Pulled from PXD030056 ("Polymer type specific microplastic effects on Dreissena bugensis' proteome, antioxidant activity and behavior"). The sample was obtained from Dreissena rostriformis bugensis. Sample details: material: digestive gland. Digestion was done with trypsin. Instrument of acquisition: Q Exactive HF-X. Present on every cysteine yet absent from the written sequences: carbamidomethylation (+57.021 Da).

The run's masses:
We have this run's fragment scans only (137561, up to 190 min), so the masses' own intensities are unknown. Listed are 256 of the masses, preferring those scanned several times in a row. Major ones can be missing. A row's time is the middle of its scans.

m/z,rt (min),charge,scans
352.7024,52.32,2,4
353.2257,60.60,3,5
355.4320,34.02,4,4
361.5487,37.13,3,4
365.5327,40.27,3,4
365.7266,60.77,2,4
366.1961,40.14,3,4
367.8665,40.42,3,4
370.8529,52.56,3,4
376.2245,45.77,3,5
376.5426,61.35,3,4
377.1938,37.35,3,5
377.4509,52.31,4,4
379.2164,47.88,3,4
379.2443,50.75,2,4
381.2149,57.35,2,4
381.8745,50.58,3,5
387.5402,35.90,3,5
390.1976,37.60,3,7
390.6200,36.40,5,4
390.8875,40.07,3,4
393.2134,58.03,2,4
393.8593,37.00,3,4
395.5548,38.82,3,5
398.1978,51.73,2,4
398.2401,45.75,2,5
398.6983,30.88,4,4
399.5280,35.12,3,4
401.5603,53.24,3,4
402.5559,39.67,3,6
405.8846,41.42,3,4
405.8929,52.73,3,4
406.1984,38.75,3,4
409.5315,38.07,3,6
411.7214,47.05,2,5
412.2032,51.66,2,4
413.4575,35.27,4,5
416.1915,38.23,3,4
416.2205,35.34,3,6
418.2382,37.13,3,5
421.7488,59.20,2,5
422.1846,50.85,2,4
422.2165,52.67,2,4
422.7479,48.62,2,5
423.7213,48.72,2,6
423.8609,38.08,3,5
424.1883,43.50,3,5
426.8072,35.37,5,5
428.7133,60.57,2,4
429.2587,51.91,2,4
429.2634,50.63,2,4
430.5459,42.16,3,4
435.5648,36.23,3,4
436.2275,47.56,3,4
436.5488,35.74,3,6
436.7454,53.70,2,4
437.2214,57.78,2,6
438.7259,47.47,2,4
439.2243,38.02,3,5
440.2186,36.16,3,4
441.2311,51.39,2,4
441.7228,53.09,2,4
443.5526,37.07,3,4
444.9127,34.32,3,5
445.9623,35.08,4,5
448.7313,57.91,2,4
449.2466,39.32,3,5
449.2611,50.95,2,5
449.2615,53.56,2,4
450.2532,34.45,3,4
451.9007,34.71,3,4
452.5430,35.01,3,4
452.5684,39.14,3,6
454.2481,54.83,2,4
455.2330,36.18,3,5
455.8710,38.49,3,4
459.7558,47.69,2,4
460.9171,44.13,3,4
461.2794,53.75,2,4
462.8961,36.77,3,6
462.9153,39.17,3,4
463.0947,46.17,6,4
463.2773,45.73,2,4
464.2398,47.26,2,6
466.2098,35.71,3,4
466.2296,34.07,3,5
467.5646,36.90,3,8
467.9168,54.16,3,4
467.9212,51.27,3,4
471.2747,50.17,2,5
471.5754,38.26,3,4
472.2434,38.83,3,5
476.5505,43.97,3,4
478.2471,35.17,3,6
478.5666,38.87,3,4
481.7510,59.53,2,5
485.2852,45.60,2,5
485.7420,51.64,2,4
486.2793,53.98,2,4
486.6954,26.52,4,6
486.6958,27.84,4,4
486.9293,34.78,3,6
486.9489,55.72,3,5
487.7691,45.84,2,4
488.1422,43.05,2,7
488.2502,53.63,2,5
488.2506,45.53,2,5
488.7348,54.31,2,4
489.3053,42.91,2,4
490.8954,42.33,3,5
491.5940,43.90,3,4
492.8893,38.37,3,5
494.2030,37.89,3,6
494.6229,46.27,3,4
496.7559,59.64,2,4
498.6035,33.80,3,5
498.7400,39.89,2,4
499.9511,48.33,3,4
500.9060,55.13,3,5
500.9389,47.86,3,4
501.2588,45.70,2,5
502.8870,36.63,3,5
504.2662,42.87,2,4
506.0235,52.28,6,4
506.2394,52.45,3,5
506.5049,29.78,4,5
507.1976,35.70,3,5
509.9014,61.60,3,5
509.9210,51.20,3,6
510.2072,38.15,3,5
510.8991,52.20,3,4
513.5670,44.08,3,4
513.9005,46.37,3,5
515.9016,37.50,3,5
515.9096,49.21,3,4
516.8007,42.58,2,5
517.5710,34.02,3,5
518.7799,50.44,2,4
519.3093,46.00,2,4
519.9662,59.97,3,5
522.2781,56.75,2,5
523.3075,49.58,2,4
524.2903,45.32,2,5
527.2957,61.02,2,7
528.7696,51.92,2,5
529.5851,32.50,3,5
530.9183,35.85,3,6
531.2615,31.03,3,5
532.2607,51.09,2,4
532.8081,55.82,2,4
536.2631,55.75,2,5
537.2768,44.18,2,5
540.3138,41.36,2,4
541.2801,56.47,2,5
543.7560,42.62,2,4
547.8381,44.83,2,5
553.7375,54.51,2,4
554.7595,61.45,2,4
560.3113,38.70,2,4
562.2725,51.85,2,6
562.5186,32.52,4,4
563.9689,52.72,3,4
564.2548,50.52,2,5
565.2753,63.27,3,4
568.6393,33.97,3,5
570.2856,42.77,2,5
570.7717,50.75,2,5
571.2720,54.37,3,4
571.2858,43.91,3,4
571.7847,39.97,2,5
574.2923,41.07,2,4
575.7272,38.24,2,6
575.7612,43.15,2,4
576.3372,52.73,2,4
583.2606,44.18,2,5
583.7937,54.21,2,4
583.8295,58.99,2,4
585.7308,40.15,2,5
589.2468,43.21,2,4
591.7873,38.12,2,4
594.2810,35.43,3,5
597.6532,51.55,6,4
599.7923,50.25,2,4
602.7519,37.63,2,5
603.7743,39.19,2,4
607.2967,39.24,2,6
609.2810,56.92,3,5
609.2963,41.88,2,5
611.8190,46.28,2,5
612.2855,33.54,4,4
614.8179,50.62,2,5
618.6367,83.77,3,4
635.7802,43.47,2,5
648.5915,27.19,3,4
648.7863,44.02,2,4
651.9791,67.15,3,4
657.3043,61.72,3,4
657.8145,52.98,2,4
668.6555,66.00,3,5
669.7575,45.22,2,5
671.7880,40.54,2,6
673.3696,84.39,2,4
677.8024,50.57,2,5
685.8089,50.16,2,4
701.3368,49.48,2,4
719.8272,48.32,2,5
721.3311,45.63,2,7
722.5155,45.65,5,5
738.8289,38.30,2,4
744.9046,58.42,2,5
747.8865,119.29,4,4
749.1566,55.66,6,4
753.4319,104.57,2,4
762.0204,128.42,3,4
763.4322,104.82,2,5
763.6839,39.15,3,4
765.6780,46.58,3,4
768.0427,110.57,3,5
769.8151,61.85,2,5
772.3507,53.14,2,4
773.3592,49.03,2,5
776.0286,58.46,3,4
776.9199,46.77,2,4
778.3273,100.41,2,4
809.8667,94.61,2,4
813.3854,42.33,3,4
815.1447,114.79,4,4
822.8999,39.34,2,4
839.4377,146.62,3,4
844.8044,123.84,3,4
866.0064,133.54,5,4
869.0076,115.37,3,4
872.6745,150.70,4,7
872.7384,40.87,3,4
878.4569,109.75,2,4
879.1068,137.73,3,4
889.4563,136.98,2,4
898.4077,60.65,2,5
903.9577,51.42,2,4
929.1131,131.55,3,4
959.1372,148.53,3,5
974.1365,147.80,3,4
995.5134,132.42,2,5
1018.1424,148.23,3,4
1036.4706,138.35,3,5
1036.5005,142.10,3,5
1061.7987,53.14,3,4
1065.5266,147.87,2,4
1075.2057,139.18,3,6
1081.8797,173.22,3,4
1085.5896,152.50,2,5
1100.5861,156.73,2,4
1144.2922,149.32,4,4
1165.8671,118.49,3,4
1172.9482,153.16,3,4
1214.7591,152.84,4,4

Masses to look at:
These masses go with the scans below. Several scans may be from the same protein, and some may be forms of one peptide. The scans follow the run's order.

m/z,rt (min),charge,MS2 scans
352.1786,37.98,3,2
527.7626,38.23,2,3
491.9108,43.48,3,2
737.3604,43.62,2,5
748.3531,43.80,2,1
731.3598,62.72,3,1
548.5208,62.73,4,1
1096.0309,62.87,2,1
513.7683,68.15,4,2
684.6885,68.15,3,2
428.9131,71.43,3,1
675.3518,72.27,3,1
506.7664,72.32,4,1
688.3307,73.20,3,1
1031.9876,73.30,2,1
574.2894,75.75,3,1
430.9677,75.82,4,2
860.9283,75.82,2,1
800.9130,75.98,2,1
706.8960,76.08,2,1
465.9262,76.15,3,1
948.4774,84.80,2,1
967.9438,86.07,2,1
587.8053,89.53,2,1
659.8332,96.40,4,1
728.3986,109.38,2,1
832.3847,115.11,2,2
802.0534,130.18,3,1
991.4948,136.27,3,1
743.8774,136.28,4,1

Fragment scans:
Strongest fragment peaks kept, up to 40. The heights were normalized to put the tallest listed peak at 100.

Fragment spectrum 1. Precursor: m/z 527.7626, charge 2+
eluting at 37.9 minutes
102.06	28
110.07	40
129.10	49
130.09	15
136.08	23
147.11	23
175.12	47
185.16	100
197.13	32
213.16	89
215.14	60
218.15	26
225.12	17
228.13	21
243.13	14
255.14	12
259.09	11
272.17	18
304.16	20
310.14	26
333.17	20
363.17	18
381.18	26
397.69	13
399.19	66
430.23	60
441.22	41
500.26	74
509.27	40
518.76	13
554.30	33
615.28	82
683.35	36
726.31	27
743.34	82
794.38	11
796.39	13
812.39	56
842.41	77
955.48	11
Peptide matches:
* ELEELHER (confident)
Explained peaks: 175.12 = y1; 304.16 = y2; 441.22 = y3; 554.30 = y4; 683.35 = y5; 812.39 = y6; 243.13 = b2; 333.17 = y5-H2O++; 794.38 = y6-H2O; 397.69 = y6-H2O++; 225.12 = b2-H2O; 102.06 = a1; 215.14 = a2; 518.76 = precursor-H2O++; 110.07 = imm(H)

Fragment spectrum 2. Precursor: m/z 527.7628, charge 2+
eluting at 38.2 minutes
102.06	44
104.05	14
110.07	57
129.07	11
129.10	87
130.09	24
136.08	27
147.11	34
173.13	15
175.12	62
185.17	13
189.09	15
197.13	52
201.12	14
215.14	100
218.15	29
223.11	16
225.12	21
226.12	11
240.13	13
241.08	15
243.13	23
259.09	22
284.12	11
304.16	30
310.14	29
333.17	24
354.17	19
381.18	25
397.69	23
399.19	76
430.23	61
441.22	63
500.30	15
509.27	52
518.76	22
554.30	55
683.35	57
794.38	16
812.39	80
Same precursor as scan 1 and at about the same time. Shared peaks include that scan's b2, y1, y2, y3, y4, y5 and y6.
Peptide matches:
* ELEELHER (confident)
Explained peaks: 175.12 = y1; 304.16 = y2; 441.22 = y3; 554.30 = y4; 683.35 = y5; 812.39 = y6; 243.13 = b2; 333.17 = y5-H2O++; 794.38 = y6-H2O; 397.69 = y6-H2O++; 225.12 = b2-H2O; 354.17 = b3-H2O; 102.06 = a1; 215.14 = a2; 518.76 = precursor-H2O++; 241.08 = int(EE-H2O); 259.09 = int(EE); 110.07 = imm(H)

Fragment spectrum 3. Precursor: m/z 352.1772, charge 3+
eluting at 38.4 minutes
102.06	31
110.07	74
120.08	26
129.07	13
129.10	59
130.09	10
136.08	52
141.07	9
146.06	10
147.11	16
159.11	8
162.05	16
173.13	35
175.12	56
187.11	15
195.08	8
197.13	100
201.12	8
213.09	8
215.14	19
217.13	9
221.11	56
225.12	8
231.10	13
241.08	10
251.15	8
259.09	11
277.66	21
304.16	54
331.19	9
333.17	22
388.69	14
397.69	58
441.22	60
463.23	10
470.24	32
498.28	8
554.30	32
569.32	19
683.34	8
Same neutral mass as scan 1, in a different charge state. Shared peaks include scan 1's y1, y2, y3, y4 and y5.
Peptide matches:
* ELEELHER (confident)
Explained peaks: 175.12 = y1; 304.16 = y2; 441.22 = y3; 221.11 = y3++; 554.30 = y4; 277.66 = y4++; 683.34 = y5; 333.17 = y5-H2O++; 397.69 = y6-H2O++; 225.12 = b2-H2O; 102.06 = a1; 215.14 = a2; 231.10 = int(EE-CO); 241.08 = int(EE-H2O); 251.15 = int(LH); 259.09 = int(EE); 110.07 = imm(H)

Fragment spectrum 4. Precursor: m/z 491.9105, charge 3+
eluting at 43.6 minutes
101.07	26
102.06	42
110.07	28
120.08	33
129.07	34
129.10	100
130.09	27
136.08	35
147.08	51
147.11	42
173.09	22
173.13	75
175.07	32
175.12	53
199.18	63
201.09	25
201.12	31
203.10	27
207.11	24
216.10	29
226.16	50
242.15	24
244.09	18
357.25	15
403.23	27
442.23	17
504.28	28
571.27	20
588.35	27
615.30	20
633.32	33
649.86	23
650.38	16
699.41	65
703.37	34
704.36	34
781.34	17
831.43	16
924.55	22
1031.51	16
Peptide matches:
* LQEAEQAAETANAK (confident)
Explained peaks: 147.11 = y1; 403.23 = y4; 504.28 = y5; 633.32 = y6; 704.36 = y7; 242.15 = b2; 442.23 = b4; 571.27 = b5; 129.10 = y1-H2O; 130.09 = y1-NH3; 201.12 = y2-NH3; 615.30 = y6-H2O; 101.07 = imm(Q); 102.06 = imm(E)

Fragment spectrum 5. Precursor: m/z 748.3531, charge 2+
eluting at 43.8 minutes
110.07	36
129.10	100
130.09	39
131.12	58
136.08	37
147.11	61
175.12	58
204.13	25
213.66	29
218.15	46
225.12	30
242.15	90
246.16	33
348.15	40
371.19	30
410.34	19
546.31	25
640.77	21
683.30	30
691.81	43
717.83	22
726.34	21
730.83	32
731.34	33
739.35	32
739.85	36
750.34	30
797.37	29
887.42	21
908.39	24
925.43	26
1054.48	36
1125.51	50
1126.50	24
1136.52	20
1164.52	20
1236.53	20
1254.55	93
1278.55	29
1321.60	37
Compared with scan 4, the neutral mass is about 21.98 Da heavier. Shared peaks include that scan's b2 and y1. Moved by the same mass: scan 4's y7 to 726.34.
Peptide matches:
* LQEAEQAAETANAK and a sodium ion in place of a proton (+21.982 Da), position not fixed by the fragments (fairly confident)
Explained peaks: 147.11 = y1; 218.15 = y2; 726.34 = y7; 797.37 = y8; 925.43 = y9; 1054.48 = y10; 1125.51 = y11; 1254.55 = y12; 691.81 = y13++; 242.15 = b2; 371.19 = b3; 1164.52 = b11; 1278.55 = b12; 129.10 = y1-H2O; 130.09 = y1-NH3; 683.30 = y13-NH3++; 225.12 = b2-NH3; 1136.52 = a11; 739.35 = precursor-H2O++; 739.85 = precursor-NH3++

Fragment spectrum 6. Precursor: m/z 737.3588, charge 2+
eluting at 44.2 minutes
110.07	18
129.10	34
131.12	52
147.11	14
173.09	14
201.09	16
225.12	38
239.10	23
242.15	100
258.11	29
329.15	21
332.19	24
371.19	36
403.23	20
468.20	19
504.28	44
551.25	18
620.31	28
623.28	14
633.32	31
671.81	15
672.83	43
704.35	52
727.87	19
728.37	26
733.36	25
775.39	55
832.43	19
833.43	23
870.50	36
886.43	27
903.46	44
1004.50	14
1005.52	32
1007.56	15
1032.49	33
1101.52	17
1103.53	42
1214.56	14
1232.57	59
Same neutral mass as scan 4, at another charge. Shared peaks include that scan's b2, y1, y4, y5, y6 and y7.
Peptide matches:
* LQEAEQAAETANAK (confident)
Explained peaks: 147.11 = y1; 332.19 = y3; 403.23 = y4; 504.28 = y5; 633.32 = y6; 704.35 = y7; 775.39 = y8; 903.46 = y9; 1032.49 = y10; 1103.53 = y11; 1232.57 = y12; 242.15 = b2; 371.19 = b3; 129.10 = y1-H2O; 886.43 = y9-NH3; 1214.56 = y12-H2O; 671.81 = y13-H2O++; 225.12 = b2-NH3; 173.09 = int(TA); 201.09 = int(EA); 258.11 = int(QE); 329.15 = int(QEA)

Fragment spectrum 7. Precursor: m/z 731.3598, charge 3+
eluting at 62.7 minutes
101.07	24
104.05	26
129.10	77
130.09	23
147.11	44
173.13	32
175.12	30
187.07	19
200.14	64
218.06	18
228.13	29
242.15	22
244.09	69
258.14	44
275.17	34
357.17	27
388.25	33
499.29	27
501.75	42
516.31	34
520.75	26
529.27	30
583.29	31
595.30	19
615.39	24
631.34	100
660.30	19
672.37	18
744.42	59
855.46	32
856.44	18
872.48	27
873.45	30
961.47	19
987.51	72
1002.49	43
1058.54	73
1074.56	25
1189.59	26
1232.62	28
Peptide matches:
* KKTQDASNEMADQIDQLQK isolated at M+1 (confident)
Explained peaks: 147.11 = y1; 275.17 = y2; 388.25 = y3; 516.31 = y4; 631.34 = y5; 744.42 = y6; 872.48 = y7; 987.51 = y8; 1058.54 = y9; 1189.59 = y10; 129.10 = b2++; 672.37 = b6; 1002.49 = b9; 501.75 = b9++; 660.30 = b12++; 130.09 = y1-NH3; 258.14 = y2-NH3; 499.29 = y4-NH3; 855.46 = y7-NH3; 187.07 = int(DA); 242.15 = int(QI); 244.09 = int(QD); 357.17 = int(DQI); 101.07 = imm(Q); 104.05 = imm(M)

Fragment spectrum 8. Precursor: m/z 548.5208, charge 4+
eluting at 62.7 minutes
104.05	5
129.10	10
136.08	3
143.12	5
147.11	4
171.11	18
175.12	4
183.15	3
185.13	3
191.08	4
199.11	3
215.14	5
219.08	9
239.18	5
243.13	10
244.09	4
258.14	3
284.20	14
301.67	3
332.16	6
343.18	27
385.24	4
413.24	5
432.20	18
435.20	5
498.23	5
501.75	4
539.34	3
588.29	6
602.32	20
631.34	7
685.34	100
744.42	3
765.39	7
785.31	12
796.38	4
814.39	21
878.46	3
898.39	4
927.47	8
Peptide matches:
* KKTQDASNEMADQIDQLQK (fairly confident)
Explained peaks: 147.11 = y1; 631.34 = y5; 744.42 = y6; 129.10 = b2++; 501.75 = b9++; 258.14 = y2-NH3; 171.11 = b3-NH3++; 104.05 = imm(M)
Another precursor seems to contribute: VAIEPGVPCR (2+), giving 175.12 = y1; 284.20 = b3; 413.24 = b4; 432.20 = y3; 588.29 = y5; 685.34 = y6; 814.39 = y7; 927.47 = y8

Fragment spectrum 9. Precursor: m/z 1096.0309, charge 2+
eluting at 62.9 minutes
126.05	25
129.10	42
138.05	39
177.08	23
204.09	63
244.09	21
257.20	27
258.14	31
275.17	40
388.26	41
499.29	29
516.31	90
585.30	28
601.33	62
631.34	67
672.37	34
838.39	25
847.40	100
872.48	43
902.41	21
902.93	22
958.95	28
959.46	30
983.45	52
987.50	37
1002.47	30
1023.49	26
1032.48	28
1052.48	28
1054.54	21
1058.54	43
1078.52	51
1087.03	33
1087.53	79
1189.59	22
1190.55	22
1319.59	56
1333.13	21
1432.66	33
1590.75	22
Peptide matches:
* KKTQDASNEMADQIDQLQK (confident)
Explained peaks: 275.17 = y2; 388.26 = y3; 516.31 = y4; 631.34 = y5; 872.48 = y7; 987.50 = y8; 1058.54 = y9; 1189.59 = y10; 1432.66 = y12; 1590.75 = y14; 257.20 = b2; 601.33 = b5; 672.37 = b6; 1002.47 = b9; 1319.59 = b12; 838.39 = b15++; 902.41 = b16++; 958.95 = b17++; 129.10 = y1-H2O; 258.14 = y2-NH3; 499.29 = y4-NH3; 1023.49 = y18-NH3++; 1087.03 = precursor-H2O++; 1087.53 = precursor-NH3++; 244.09 = int(QD)

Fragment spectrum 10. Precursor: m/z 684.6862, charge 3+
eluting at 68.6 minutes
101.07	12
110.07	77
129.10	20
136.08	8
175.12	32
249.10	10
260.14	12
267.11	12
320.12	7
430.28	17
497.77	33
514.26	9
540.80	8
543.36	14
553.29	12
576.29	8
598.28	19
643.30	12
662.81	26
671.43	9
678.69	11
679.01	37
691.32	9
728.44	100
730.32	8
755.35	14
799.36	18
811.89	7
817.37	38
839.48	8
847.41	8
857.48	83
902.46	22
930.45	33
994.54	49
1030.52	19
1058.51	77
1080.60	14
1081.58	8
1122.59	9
Peptide matches:
* RDLEESSLQHEGQIAALR (confident)
Explained peaks: 175.12 = y1; 430.28 = y4; 543.36 = y5; 671.43 = y6; 728.44 = y7; 857.48 = y8; 994.54 = y9; 497.77 = y9++; 1122.59 = y10; 514.26 = b4; 643.30 = b5; 817.37 = b7; 930.45 = b8; 1058.51 = b9; 598.28 = b10++; 662.81 = b11++; 691.32 = b12++; 755.35 = b13++; 811.89 = b14++; 847.41 = b15++; 839.48 = y8-H2O; 553.29 = y10-NH3++; 799.36 = b7-H2O; 902.46 = a8; 1030.52 = a9; 678.69 = precursor-H2O+++; 679.01 = precursor-NH3+++; 249.10 = int(HE-H2O); 267.11 = int(HE); 101.07 = imm(Q); 110.07 = imm(H)

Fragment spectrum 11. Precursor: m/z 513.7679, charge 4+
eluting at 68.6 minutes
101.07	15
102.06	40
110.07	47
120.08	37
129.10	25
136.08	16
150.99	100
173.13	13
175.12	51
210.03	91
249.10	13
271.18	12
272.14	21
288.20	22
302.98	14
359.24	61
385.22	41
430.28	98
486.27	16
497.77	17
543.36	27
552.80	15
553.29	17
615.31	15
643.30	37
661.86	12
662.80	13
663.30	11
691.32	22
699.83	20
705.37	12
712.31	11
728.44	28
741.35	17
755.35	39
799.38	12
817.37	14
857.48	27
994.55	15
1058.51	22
Same neutral mass as scan 10, in a different charge state and at about the same time. Recurring here: that scan's b13++, y1, y4, y5, y7, y8, y9 and y9++.
Peptide matches:
* RDLEESSLQHEGQIAALR (confident)
Explained peaks: 175.12 = y1; 288.20 = y2; 359.24 = y3; 430.28 = y4; 543.36 = y5; 728.44 = y7; 857.48 = y8; 994.55 = y9; 497.77 = y9++; 661.86 = y12++; 705.37 = y13++; 272.14 = b2; 385.22 = b3; 643.30 = b5; 817.37 = b7; 1058.51 = b9; 662.80 = b11++; 691.32 = b12++; 755.35 = b13++; 271.18 = y2-NH3; 552.80 = y10-H2O++; 553.29 = y10-NH3++; 615.31 = a5; 101.07 = imm(Q); 102.06 = imm(E); 110.07 = imm(H)

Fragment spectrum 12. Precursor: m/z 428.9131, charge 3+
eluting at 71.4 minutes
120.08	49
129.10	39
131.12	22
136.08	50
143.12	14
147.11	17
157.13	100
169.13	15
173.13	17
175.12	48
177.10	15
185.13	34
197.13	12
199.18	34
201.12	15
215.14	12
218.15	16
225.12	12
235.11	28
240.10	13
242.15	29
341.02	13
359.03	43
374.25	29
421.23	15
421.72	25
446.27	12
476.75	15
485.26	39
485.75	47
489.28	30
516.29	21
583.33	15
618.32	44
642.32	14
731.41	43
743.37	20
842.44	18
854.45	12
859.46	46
Peptide matches:
* ALLQQLEDAKR (confident)
Explained peaks: 175.12 = y1; 374.25 = y3; 489.28 = y4; 618.32 = y5; 731.41 = y6; 859.46 = y7; 185.13 = b2; 842.44 = y7-NH3; 421.23 = y7-H2O++; 421.72 = y7-NH3++; 485.26 = y8-H2O++; 485.75 = y8-NH3++; 157.13 = a2; 242.15 = int(LQ)

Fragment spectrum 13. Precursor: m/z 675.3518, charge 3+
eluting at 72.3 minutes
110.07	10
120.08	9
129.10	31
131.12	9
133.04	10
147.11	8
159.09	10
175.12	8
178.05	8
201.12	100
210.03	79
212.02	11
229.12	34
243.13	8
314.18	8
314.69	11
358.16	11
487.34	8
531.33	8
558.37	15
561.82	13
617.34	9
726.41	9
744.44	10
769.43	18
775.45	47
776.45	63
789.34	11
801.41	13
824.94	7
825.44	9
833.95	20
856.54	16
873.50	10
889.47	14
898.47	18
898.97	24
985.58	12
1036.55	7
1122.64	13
Peptide matches:
* DLEESSLQHEGQIAALRK (confident)
Explained peaks: 147.11 = y1; 487.34 = y4; 558.37 = y5; 856.54 = y8; 985.58 = y9; 1122.64 = y10; 561.82 = y10++; 769.43 = y14++; 833.95 = y15++; 898.47 = y16++; 229.12 = b2; 358.16 = b3; 129.10 = y1-H2O; 617.34 = y11-NH3++; 824.94 = y15-H2O++; 825.44 = y15-NH3++; 889.47 = y16-H2O++; 201.12 = a2; 243.13 = int(LE); 110.07 = imm(H); 898.97 = y16++ M+1

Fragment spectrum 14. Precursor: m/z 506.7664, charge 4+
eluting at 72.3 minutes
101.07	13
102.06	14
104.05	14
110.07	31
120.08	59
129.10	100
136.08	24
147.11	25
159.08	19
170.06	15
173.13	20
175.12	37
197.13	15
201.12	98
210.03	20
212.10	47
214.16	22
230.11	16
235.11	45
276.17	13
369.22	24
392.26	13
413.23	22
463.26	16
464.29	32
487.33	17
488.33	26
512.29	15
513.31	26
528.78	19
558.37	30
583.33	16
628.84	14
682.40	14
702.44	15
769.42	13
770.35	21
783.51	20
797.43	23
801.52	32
The same neutral mass as scan 13, in a different charge state and at about the same time. The peaks in common include scan 13's y1, y4, y5 and y14++.
Peptide matches:
* DLEESSLQHEGQIAALRK (fairly confident)
Explained peaks: 147.11 = y1; 487.33 = y4; 558.37 = y5; 682.40 = y12++; 769.42 = y14++; 129.10 = y1-H2O; 201.12 = a2; 101.07 = imm(Q); 102.06 = imm(E); 110.07 = imm(H)

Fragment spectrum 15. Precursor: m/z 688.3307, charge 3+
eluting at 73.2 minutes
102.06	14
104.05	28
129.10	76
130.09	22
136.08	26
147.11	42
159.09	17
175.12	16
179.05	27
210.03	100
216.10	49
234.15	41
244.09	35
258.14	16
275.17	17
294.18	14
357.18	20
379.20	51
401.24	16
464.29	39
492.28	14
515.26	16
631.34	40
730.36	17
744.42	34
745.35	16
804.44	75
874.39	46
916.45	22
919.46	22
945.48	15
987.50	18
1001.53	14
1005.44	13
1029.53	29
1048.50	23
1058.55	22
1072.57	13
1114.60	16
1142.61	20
Relative to scan 9, this peptide measures about 128.08 Da lighter. Recurring here: scan 9's y2, y5, y8 and y9. Shifted by that mass: scan 9's b9 to 874.39 (b8 here), y7 to 744.42 (y6 here).
Peptide matches:
* KTQDASNEMADQIDQLQK (fairly confident)
Explained peaks: 147.11 = y1; 275.17 = y2; 631.34 = y5; 744.42 = y6; 987.50 = y8; 1058.55 = y9; 745.35 = b7; 874.39 = b8; 1005.44 = b9; 129.10 = y1-H2O; 130.09 = y1-NH3; 258.14 = y2-NH3; 102.06 = imm(E); 104.05 = imm(M)

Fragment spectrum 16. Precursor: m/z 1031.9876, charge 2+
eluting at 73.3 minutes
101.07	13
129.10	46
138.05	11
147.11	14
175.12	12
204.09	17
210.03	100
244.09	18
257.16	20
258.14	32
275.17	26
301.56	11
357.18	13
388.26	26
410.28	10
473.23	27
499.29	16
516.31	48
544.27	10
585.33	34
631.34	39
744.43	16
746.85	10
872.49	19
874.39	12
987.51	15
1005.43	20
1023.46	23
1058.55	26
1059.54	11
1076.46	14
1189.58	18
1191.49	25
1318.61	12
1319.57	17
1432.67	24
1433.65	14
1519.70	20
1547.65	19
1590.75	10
The same neutral mass as scan 15, at another charge and at about the same time. The peaks in common include that scan's b8, b9, y1, y2, y5, y6, y8 and y9.
Peptide matches:
* KTQDASNEMADQIDQLQK (confident)
Explained peaks: 147.11 = y1; 275.17 = y2; 388.26 = y3; 516.31 = y4; 631.34 = y5; 744.43 = y6; 872.49 = y7; 987.51 = y8; 1058.55 = y9; 1189.58 = y10; 1318.61 = y11; 1432.67 = y12; 1519.70 = y13; 1590.75 = y14; 473.23 = b4; 544.27 = b5; 874.39 = b8; 1005.43 = b9; 1076.46 = b10; 1191.49 = b11; 1547.65 = b14; 129.10 = y1-H2O; 257.16 = y2-H2O; 258.14 = y2-NH3; 499.29 = y4-NH3; 1023.46 = precursor-NH3++; 244.09 = int(QD); 357.18 = int(DQI); 101.07 = imm(Q)

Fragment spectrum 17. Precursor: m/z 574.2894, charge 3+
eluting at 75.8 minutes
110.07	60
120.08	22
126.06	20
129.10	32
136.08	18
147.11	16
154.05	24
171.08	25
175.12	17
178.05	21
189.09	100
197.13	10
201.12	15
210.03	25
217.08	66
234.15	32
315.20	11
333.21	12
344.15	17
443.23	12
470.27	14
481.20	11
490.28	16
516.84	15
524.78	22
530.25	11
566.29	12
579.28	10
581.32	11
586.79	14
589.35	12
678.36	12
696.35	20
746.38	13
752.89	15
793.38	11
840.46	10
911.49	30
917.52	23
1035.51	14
Peptide matches:
* SEIDDLHAQIEHVSK (confident)
Explained peaks: 147.11 = y1; 234.15 = y2; 333.21 = y3; 470.27 = y4; 840.46 = y7; 911.49 = y8; 524.78 = y9++; 581.32 = y10++; 696.35 = y12++; 752.89 = y13++; 217.08 = b2; 129.10 = y1-H2O; 315.20 = y3-H2O; 189.09 = a2; 344.15 = int(IDD); 481.20 = int(DDLH); 110.07 = imm(H)

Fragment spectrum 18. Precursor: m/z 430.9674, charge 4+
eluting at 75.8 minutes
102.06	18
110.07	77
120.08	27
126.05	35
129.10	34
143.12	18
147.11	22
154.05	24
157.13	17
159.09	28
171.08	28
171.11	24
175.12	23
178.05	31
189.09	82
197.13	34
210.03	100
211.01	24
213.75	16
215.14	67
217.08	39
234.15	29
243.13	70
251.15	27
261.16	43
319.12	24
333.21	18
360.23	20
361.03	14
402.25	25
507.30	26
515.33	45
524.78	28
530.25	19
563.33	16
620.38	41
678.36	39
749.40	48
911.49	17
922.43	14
Same neutral mass as scan 17, at another charge and at about the same time. Recurring here: scan 17's b2, y1, y2, y3, y8 and y9++.
Peptide matches:
* SEIDDLHAQIEHVSK (fairly confident)
Explained peaks: 147.11 = y1; 234.15 = y2; 333.21 = y3; 911.49 = y8; 524.78 = y9++; 217.08 = b2; 129.10 = y1-H2O; 189.09 = a2; 102.06 = imm(E); 110.07 = imm(H)

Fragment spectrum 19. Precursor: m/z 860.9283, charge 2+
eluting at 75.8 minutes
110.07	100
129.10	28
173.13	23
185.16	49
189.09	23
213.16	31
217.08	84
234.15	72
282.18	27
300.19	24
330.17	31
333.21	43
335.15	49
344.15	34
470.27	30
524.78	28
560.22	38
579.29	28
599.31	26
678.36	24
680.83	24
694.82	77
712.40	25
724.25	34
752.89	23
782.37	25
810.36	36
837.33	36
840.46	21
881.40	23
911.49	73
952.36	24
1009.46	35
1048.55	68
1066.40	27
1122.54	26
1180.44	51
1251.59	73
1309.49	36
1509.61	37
The same neutral mass as scan 18, in a different charge state and at about the same time. Recurring here: scan 18's b2, y2, y3, y8 and y9++.
Peptide matches:
* SEIDDLHAQIEHVSK (confident)
Explained peaks: 234.15 = y2; 333.21 = y3; 470.27 = y4; 599.31 = y5; 712.40 = y6; 840.46 = y7; 911.49 = y8; 1048.55 = y9; 524.78 = y9++; 752.89 = y13++; 217.08 = b2; 330.17 = b3; 560.22 = b5; 810.36 = b7; 881.40 = b8; 1009.46 = b9; 1122.54 = b10; 1251.59 = b11; 694.82 = b12++; 129.10 = y1-H2O; 189.09 = a2; 782.37 = a7; 344.15 = int(IDD); 110.07 = imm(H)

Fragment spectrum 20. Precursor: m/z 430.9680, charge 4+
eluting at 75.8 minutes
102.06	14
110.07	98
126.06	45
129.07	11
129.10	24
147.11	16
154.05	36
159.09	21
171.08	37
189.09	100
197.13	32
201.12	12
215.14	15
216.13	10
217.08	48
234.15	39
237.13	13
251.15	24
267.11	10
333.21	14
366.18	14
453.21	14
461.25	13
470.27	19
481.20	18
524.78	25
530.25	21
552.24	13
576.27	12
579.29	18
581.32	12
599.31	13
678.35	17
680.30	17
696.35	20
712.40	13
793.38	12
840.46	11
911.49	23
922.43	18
The same neutral mass as scan 19, at another charge and at about the same time. Recurring here: scan 19's y2, y3, y4, y5, y6, y7, y8 and y9++.
Peptide matches:
* SEIDDLHAQIEHVSK (confident)
Explained peaks: 147.11 = y1; 234.15 = y2; 333.21 = y3; 470.27 = y4; 599.31 = y5; 712.40 = y6; 840.46 = y7; 911.49 = y8; 524.78 = y9++; 581.32 = y10++; 696.35 = y12++; 217.08 = b2; 129.10 = y1-H2O; 216.13 = y2-H2O; 189.09 = a2; 237.13 = int(HV); 251.15 = int(LH); 267.11 = int(EH); 366.18 = int(DLH); 453.21 = int(EHVS); 481.20 = int(DDLH); 102.06 = imm(E); 110.07 = imm(H)

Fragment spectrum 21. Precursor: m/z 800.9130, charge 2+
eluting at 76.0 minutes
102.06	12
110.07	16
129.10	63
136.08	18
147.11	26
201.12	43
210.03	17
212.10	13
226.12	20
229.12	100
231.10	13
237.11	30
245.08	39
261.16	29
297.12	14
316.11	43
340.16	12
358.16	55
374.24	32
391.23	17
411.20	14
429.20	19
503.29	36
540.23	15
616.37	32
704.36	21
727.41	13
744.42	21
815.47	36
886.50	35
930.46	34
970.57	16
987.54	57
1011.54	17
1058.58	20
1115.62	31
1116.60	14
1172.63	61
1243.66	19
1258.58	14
Peptide matches:
* LDEAGGATAAQLELNK (confident)
Explained peaks: 147.11 = y1; 261.16 = y2; 374.24 = y3; 503.29 = y4; 616.37 = y5; 744.42 = y6; 815.47 = y7; 886.50 = y8; 987.54 = y9; 1058.58 = y10; 1115.62 = y11; 1172.63 = y12; 1243.66 = y13; 229.12 = b2; 358.16 = b3; 429.20 = b4; 129.10 = y1-H2O; 727.41 = y6-NH3; 411.20 = b4-H2O; 201.12 = a2; 245.08 = int(DE); 316.11 = int(DEA); 102.06 = imm(E)

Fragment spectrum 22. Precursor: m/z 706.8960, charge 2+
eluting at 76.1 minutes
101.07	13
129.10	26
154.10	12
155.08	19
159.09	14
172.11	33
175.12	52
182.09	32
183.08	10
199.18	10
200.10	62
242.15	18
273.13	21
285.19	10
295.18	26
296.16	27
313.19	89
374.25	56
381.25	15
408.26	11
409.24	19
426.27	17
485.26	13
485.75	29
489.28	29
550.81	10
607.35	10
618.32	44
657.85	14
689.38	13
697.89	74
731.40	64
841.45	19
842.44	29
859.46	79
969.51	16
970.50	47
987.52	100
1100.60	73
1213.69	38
Relative to scan 12, this peptide measures about 128.06 Da heavier. Shared peaks include that scan's y1, y3, y4, y5, y6 and y7. Moved by the same mass: that scan's b2 to 313.19 (b3 here).
Peptide matches:
* QALLQQLEDAKR (confident)
Explained peaks: 175.12 = y1; 374.25 = y3; 489.28 = y4; 618.32 = y5; 731.40 = y6; 859.46 = y7; 987.52 = y8; 1100.60 = y9; 550.81 = y9++; 1213.69 = y10; 607.35 = y10++; 200.10 = b2; 313.19 = b3; 426.27 = b4; 841.45 = y7-H2O; 842.44 = y7-NH3; 969.51 = y8-H2O; 970.50 = y8-NH3; 485.26 = y8-H2O++; 485.75 = y8-NH3++; 182.09 = b2-H2O; 183.08 = b2-NH3; 295.18 = b3-H2O; 296.16 = b3-NH3; 408.26 = b4-H2O; 409.24 = b4-NH3; 101.07 = a1; 172.11 = a2; 285.19 = a3; 697.89 = precursor-H2O++; 242.15 = int(LQ)

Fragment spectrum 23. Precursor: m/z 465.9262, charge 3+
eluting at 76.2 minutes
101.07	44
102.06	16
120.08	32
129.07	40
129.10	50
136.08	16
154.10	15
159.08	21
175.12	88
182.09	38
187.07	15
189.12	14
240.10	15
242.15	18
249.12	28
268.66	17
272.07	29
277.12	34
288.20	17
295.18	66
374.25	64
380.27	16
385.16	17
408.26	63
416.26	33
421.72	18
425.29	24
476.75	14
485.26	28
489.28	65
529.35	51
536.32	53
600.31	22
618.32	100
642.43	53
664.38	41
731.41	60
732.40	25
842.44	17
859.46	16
Compared with scan 22, this peptide measures about 17.02 Da lighter. The peaks in common include scan 22's y1, y3, y4, y5, y6 and y7.
Peptide matches:
* (-17.03)-QALLQQLEDAKR (confident)
Explained peaks: 175.12 = y1; 374.25 = y3; 489.28 = y4; 618.32 = y5; 731.41 = y6; 859.46 = y7; 600.31 = y5-H2O; 842.44 = y7-NH3; 421.72 = y7-NH3++; 485.26 = y8-H2O++; 101.07 = imm(Q); 102.06 = imm(E)

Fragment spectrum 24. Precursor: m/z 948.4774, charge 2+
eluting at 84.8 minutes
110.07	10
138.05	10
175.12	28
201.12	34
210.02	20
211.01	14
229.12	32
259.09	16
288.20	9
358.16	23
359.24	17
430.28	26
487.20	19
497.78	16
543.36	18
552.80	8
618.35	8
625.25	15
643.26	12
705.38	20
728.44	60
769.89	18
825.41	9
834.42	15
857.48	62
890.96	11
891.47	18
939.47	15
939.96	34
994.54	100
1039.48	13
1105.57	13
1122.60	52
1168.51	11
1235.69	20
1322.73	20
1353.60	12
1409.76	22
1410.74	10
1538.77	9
Against scan 13, the neutral mass is about 128.09 Da lighter. The peaks in common include scan 13's b2 and b3. Moved by the same mass: scan 13's y4 to 359.24 (y3 here), y5 to 430.28 (y4 here), y8 to 728.44 (y7 here), y9 to 857.48 (y8 here), y10 to 994.54 (y9 here).
Peptide matches:
* DLEESSLQHEGQIAALR (confident)
Explained peaks: 175.12 = y1; 288.20 = y2; 359.24 = y3; 430.28 = y4; 543.36 = y5; 728.44 = y7; 857.48 = y8; 994.54 = y9; 497.78 = y9++; 1122.60 = y10; 1235.69 = y11; 618.35 = y11++; 1322.73 = y12; 1409.76 = y13; 705.38 = y13++; 1538.77 = y14; 769.89 = y14++; 834.42 = y15++; 890.96 = y16++; 229.12 = b2; 358.16 = b3; 487.20 = b4; 1039.48 = b9; 1168.51 = b10; 1353.60 = b12; 1105.57 = y10-NH3; 552.80 = y10-H2O++; 825.41 = y15-H2O++; 643.26 = b6-H2O; 201.12 = a2; 939.47 = precursor-H2O++; 939.96 = precursor-NH3++; 259.09 = int(EE); 110.07 = imm(H); 891.47 = y16++ M+1

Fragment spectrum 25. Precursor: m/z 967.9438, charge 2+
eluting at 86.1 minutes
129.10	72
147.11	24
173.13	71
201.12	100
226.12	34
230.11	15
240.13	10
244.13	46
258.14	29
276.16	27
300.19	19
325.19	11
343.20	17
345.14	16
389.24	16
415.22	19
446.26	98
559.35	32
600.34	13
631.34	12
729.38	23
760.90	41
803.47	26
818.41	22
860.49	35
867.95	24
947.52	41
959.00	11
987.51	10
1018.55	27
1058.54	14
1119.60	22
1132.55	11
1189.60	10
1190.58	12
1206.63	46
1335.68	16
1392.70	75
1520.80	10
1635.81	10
Relative to scan 16, the neutral mass is about 128.09 Da lighter. The peaks in common include scan 16's y1, y5, y8, y9 and y10. Moved by the same mass: that scan's b4 to 345.14 (b3 here).
Peptide matches:
* TQDASNEMADQIDQLQK (fairly confident)
Explained peaks: 147.11 = y1; 631.34 = y5; 987.51 = y8; 1058.54 = y9; 1189.60 = y10; 230.11 = b2; 345.14 = b3; 129.10 = y1-H2O; 258.14 = y2-NH3

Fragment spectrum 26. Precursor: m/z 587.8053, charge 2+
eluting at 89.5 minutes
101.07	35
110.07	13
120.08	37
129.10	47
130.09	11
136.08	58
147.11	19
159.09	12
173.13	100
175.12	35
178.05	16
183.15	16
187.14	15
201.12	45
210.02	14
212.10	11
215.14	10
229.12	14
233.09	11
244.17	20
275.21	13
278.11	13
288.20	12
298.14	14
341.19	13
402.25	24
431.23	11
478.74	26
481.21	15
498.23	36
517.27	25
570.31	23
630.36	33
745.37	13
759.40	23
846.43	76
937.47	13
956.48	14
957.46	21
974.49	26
Peptide matches:
* SLQSEIDNLR (confident)
Explained peaks: 175.12 = y1; 288.20 = y2; 402.25 = y3; 517.27 = y4; 630.36 = y5; 759.40 = y6; 846.43 = y7; 974.49 = y8; 201.12 = b2; 956.48 = y8-H2O; 957.46 = y8-NH3; 478.74 = y8-H2O++; 173.13 = a2; 229.12 = int(ID); 101.07 = imm(Q)

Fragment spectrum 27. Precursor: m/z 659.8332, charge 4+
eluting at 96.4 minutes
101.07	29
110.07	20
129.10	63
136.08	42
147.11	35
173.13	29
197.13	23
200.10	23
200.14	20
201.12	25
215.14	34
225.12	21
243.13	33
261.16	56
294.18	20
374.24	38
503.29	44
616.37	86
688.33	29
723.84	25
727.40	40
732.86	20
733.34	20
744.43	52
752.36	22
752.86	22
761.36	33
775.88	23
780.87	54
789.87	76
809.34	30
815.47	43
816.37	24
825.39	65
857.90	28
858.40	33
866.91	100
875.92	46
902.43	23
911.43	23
Compared with scan 21, the neutral mass is about 1035.49 Da heavier. Shared peaks include that scan's y1, y2, y3, y4, y5, y6 and y7.
Peptide matches:
* ELEELHERLDEAGGATAAQLELNK (confident)
Explained peaks: 147.11 = y1; 261.16 = y2; 374.24 = y3; 503.29 = y4; 616.37 = y5; 744.43 = y6; 815.47 = y7; 243.13 = b2; 732.86 = b12++; 761.36 = b13++; 789.87 = b14++; 825.39 = b15++; 875.92 = b16++; 911.43 = b17++; 129.10 = y1-H2O; 727.40 = y6-NH3; 225.12 = b2-H2O; 733.34 = b6-H2O; 688.33 = b11-H2O++; 723.84 = b12-H2O++; 752.36 = b13-H2O++; 752.86 = b13-NH3++; 780.87 = b14-H2O++; 866.91 = b16-H2O++; 902.43 = b17-H2O++; 215.14 = a2; 200.10 = int(AQ); 101.07 = imm(Q); 110.07 = imm(H)

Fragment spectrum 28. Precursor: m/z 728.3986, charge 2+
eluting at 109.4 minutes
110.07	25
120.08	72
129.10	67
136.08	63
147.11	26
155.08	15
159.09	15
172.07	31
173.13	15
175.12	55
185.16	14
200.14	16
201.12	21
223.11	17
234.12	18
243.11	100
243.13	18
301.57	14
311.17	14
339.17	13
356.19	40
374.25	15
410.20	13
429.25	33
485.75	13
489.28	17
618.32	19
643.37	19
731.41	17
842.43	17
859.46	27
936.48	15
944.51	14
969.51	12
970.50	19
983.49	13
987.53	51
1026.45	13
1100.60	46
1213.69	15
Relative to scan 22, the neutral mass is about 43.01 Da heavier. Recurring here: scan 22's y3, y4, y5, y6, y7, y8, y9 and y10. Shifted by that mass: that scan's b2 to 243.11, b3 to 356.19.
Peptide matches:
* (+43.01)-QALLQQLEDAKR (fairly confident)
Explained peaks: 175.12 = y1; 374.25 = y3; 489.28 = y4; 618.32 = y5; 731.41 = y6; 859.46 = y7; 987.53 = y8; 1100.60 = y9; 1213.69 = y10; 172.07 = b1; 243.11 = b2; 356.19 = b3; 842.43 = y7-NH3; 969.51 = y8-H2O; 970.50 = y8-NH3; 485.75 = y8-NH3++; 339.17 = b3-NH3; 200.14 = int(AK); 243.13 = int(LE)

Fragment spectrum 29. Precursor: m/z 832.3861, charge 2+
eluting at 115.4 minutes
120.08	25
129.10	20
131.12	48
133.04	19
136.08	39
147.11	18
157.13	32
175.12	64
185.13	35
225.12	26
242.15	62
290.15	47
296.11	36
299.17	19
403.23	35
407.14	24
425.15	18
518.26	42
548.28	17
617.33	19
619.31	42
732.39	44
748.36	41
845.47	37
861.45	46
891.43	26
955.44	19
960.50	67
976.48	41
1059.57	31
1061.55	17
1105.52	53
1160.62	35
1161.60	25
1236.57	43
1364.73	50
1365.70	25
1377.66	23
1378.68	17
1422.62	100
Peptide matches:
* LQGEMEDLMVDVER (confident)
Explained peaks: 175.12 = y1; 403.23 = y3; 518.26 = y4; 617.33 = y5; 748.36 = y6; 861.45 = y7; 976.48 = y8; 1105.52 = y9; 1236.57 = y10; 1422.62 = y12; 242.15 = b2; 299.17 = b3; 225.12 = b2-NH3

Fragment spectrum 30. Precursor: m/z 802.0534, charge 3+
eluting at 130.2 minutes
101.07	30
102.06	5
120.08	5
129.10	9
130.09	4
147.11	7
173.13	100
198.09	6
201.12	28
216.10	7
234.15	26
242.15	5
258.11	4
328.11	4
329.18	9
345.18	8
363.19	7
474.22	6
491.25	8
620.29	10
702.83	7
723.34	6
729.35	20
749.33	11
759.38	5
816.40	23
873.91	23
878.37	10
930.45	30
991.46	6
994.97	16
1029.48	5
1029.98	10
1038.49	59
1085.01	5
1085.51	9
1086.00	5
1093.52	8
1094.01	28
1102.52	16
Peptide matches:
* SLQSEIDNLREQLEEEQESK (confident)
Explained peaks: 147.11 = y1; 234.15 = y2; 363.19 = y3; 491.25 = y4; 620.29 = y5; 749.33 = y6; 878.37 = y7; 991.46 = y8; 702.83 = y11++; 759.38 = y12++; 816.40 = y13++; 873.91 = y14++; 930.45 = y15++; 994.97 = y16++; 1038.49 = y17++; 1102.52 = y18++; 201.12 = b2; 329.18 = b3; 129.10 = y1-H2O; 130.09 = y1-NH3; 345.18 = y3-H2O; 474.22 = y4-NH3; 1029.48 = y17-H2O++; 1029.98 = y17-NH3++; 1093.52 = y18-H2O++; 1094.01 = y18-NH3++; 173.13 = a2; 198.09 = int(QS-H2O); 216.10 = int(QS); 242.15 = int(LQ); 258.11 = int(EQ); 101.07 = imm(Q); 102.06 = imm(E)

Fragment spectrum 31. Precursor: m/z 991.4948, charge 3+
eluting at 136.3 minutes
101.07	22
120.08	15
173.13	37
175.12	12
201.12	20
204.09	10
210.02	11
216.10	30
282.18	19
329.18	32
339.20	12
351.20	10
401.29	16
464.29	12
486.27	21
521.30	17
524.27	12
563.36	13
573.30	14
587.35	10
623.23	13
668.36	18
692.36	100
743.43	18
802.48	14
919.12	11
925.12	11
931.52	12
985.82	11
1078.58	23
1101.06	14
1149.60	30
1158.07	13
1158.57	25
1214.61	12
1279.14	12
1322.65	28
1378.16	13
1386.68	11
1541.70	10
Relative to scan 30, this peptide measures about 568.32 Da heavier. The peaks in common include that scan's b2 and b3. Shifted by that mass, divided by the ion's charge: scan 30's y2 to 802.48 (y7 here), y3 to 931.52 (y8 here), y14++ to 1158.07 (y19++ here), y15++ to 1214.61 (y20++ here), y16++ to 1279.14 (y21++ here).
Peptide matches:
* SLQSEIDNLREQLEEEQESKADLLR (fairly confident)
Explained peaks: 175.12 = y1; 401.29 = y3; 587.35 = y5; 802.48 = y7; 931.52 = y8; 1158.07 = y19++; 1214.61 = y20++; 1279.14 = y21++; 1322.65 = y22++; 1386.68 = y23++; 201.12 = b2; 329.18 = b3; 1378.16 = y23-NH3++; 173.13 = a2; 985.82 = precursor-NH3+++; 101.07 = imm(Q); 1158.57 = y19++ M+1

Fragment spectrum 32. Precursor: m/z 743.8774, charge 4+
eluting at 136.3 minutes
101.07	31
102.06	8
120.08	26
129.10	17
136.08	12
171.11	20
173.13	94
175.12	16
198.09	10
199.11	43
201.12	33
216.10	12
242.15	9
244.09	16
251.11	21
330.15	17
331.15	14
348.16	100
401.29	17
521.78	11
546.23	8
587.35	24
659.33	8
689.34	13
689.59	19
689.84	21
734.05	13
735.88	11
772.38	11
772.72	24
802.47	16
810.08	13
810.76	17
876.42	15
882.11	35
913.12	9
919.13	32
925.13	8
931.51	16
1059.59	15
Same neutral mass as scan 31, at another charge and at about the same time. Recurring here: that scan's b2, y1, y3, y5, y7 and y8.
Peptide matches:
* SLQSEIDNLREQLEEEQESKADLLR (confident)
Explained peaks: 175.12 = y1; 401.29 = y3; 587.35 = y5; 802.47 = y7; 931.51 = y8; 1059.59 = y9; 659.33 = y11++; 734.05 = y18+++; 772.38 = y19+++; 810.08 = y20+++; 882.11 = y22+++; 201.12 = b2; 521.78 = y9-NH3++; 173.13 = a2; 101.07 = imm(Q); 102.06 = imm(E); 772.72 = y19+++ M+1

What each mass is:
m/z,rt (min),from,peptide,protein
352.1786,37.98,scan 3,ELEELHER,Myosin tail domain-containing protein (A0A9D4MAI0)
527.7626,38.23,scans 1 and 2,ELEELHER,Myosin tail domain-containing protein (A0A9D4MAI0)
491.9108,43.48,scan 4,LQEAEQAAETANAK,Myosin tail domain-containing protein (A0A9D4MAI0)
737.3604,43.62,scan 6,LQEAEQAAETANAK,Myosin tail domain-containing protein (A0A9D4MAI0)
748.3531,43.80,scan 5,LQEAEQAAETANAK with a sodium ion in place of a proton (+21.982 Da); the site is not settled,Myosin tail domain-containing protein (A0A9D4MAI0)
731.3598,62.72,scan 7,KKTQDASNEMADQIDQLQK isolated at M+1,Myosin tail domain-containing protein (A0A9D4MAI0)
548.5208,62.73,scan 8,KKTQDASNEMADQIDQLQK,Myosin tail domain-containing protein (A0A9D4MAI0)
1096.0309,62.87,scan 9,KKTQDASNEMADQIDQLQK,Myosin tail domain-containing protein (A0A9D4MAI0)
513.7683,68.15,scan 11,RDLEESSLQHEGQIAALR,Myosin tail domain-containing protein (A0A9D4MAI0)
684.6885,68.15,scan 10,RDLEESSLQHEGQIAALR,Myosin tail domain-containing protein (A0A9D4MAI0)
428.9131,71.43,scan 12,ALLQQLEDAKR,Myosin tail domain-containing protein (A0A9D4MAI0)
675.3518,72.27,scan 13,DLEESSLQHEGQIAALRK,Myosin tail domain-containing protein (A0A9D4MAI0)
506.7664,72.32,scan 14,DLEESSLQHEGQIAALRK,Myosin tail domain-containing protein (A0A9D4MAI0)
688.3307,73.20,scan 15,KTQDASNEMADQIDQLQK,Myosin tail domain-containing protein (A0A9D4MAI0)
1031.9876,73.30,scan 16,KTQDASNEMADQIDQLQK,Myosin tail domain-containing protein (A0A9D4MAI0)
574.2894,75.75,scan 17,SEIDDLHAQIEHVSK,Myosin tail domain-containing protein (A0A9D4MAI0)
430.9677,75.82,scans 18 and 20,SEIDDLHAQIEHVSK,Myosin tail domain-containing protein (A0A9D4MAI0)
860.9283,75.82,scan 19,SEIDDLHAQIEHVSK,Myosin tail domain-containing protein (A0A9D4MAI0)
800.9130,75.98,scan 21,LDEAGGATAAQLELNK,Myosin tail domain-containing protein (A0A9D4MAI0)
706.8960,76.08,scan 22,QALLQQLEDAKR,Myosin tail domain-containing protein (A0A9D4MAI0)
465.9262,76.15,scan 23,(-17.03)-QALLQQLEDAKR,Myosin tail domain-containing protein (A0A9D4MAI0)
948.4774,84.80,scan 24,DLEESSLQHEGQIAALR,Myosin tail domain-containing protein (A0A9D4MAI0)
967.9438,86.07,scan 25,TQDASNEMADQIDQLQK,Myosin tail domain-containing protein (A0A9D4MAI0)
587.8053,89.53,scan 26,SLQSEIDNLR,Myosin tail domain-containing protein (A0A9D4MAI0)
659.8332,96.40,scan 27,ELEELHERLDEAGGATAAQLELNK,Myosin tail domain-containing protein (A0A9D4MAI0)
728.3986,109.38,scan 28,(+43.01)-QALLQQLEDAKR,Myosin tail domain-containing protein (A0A9D4MAI0)
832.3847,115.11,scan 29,LQGEMEDLMVDVER,Myosin tail domain-containing protein (A0A9D4MAI0)
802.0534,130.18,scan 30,SLQSEIDNLREQLEEEQESK,Myosin tail domain-containing protein (A0A9D4MAI0)
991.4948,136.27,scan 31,SLQSEIDNLREQLEEEQESKADLLR,Myosin tail domain-containing protein (A0A9D4MAI0)
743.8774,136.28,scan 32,SLQSEIDNLREQLEEEQESKADLLR,Myosin tail domain-containing protein (A0A9D4MAI0)

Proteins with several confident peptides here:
- Scans 1, 2, 3, 4, 5, 6, 7, 8, 9, 10, 11, 12, 13, 14, 15, 16, 17, 18, 19, 20, 21, 22, 23, 24, 25, 26, 27, 28, 29, 30, 31 and 32: 17 peptides of Myosin tail domain-containing protein (DPMN_036197, A0A9D4MAI0, Dreissena polymorpha). These scans cover residues 346-369, 380-416, 430-444, 510-521, 539-563, 601-614 and 625-638 of its 1180 residues.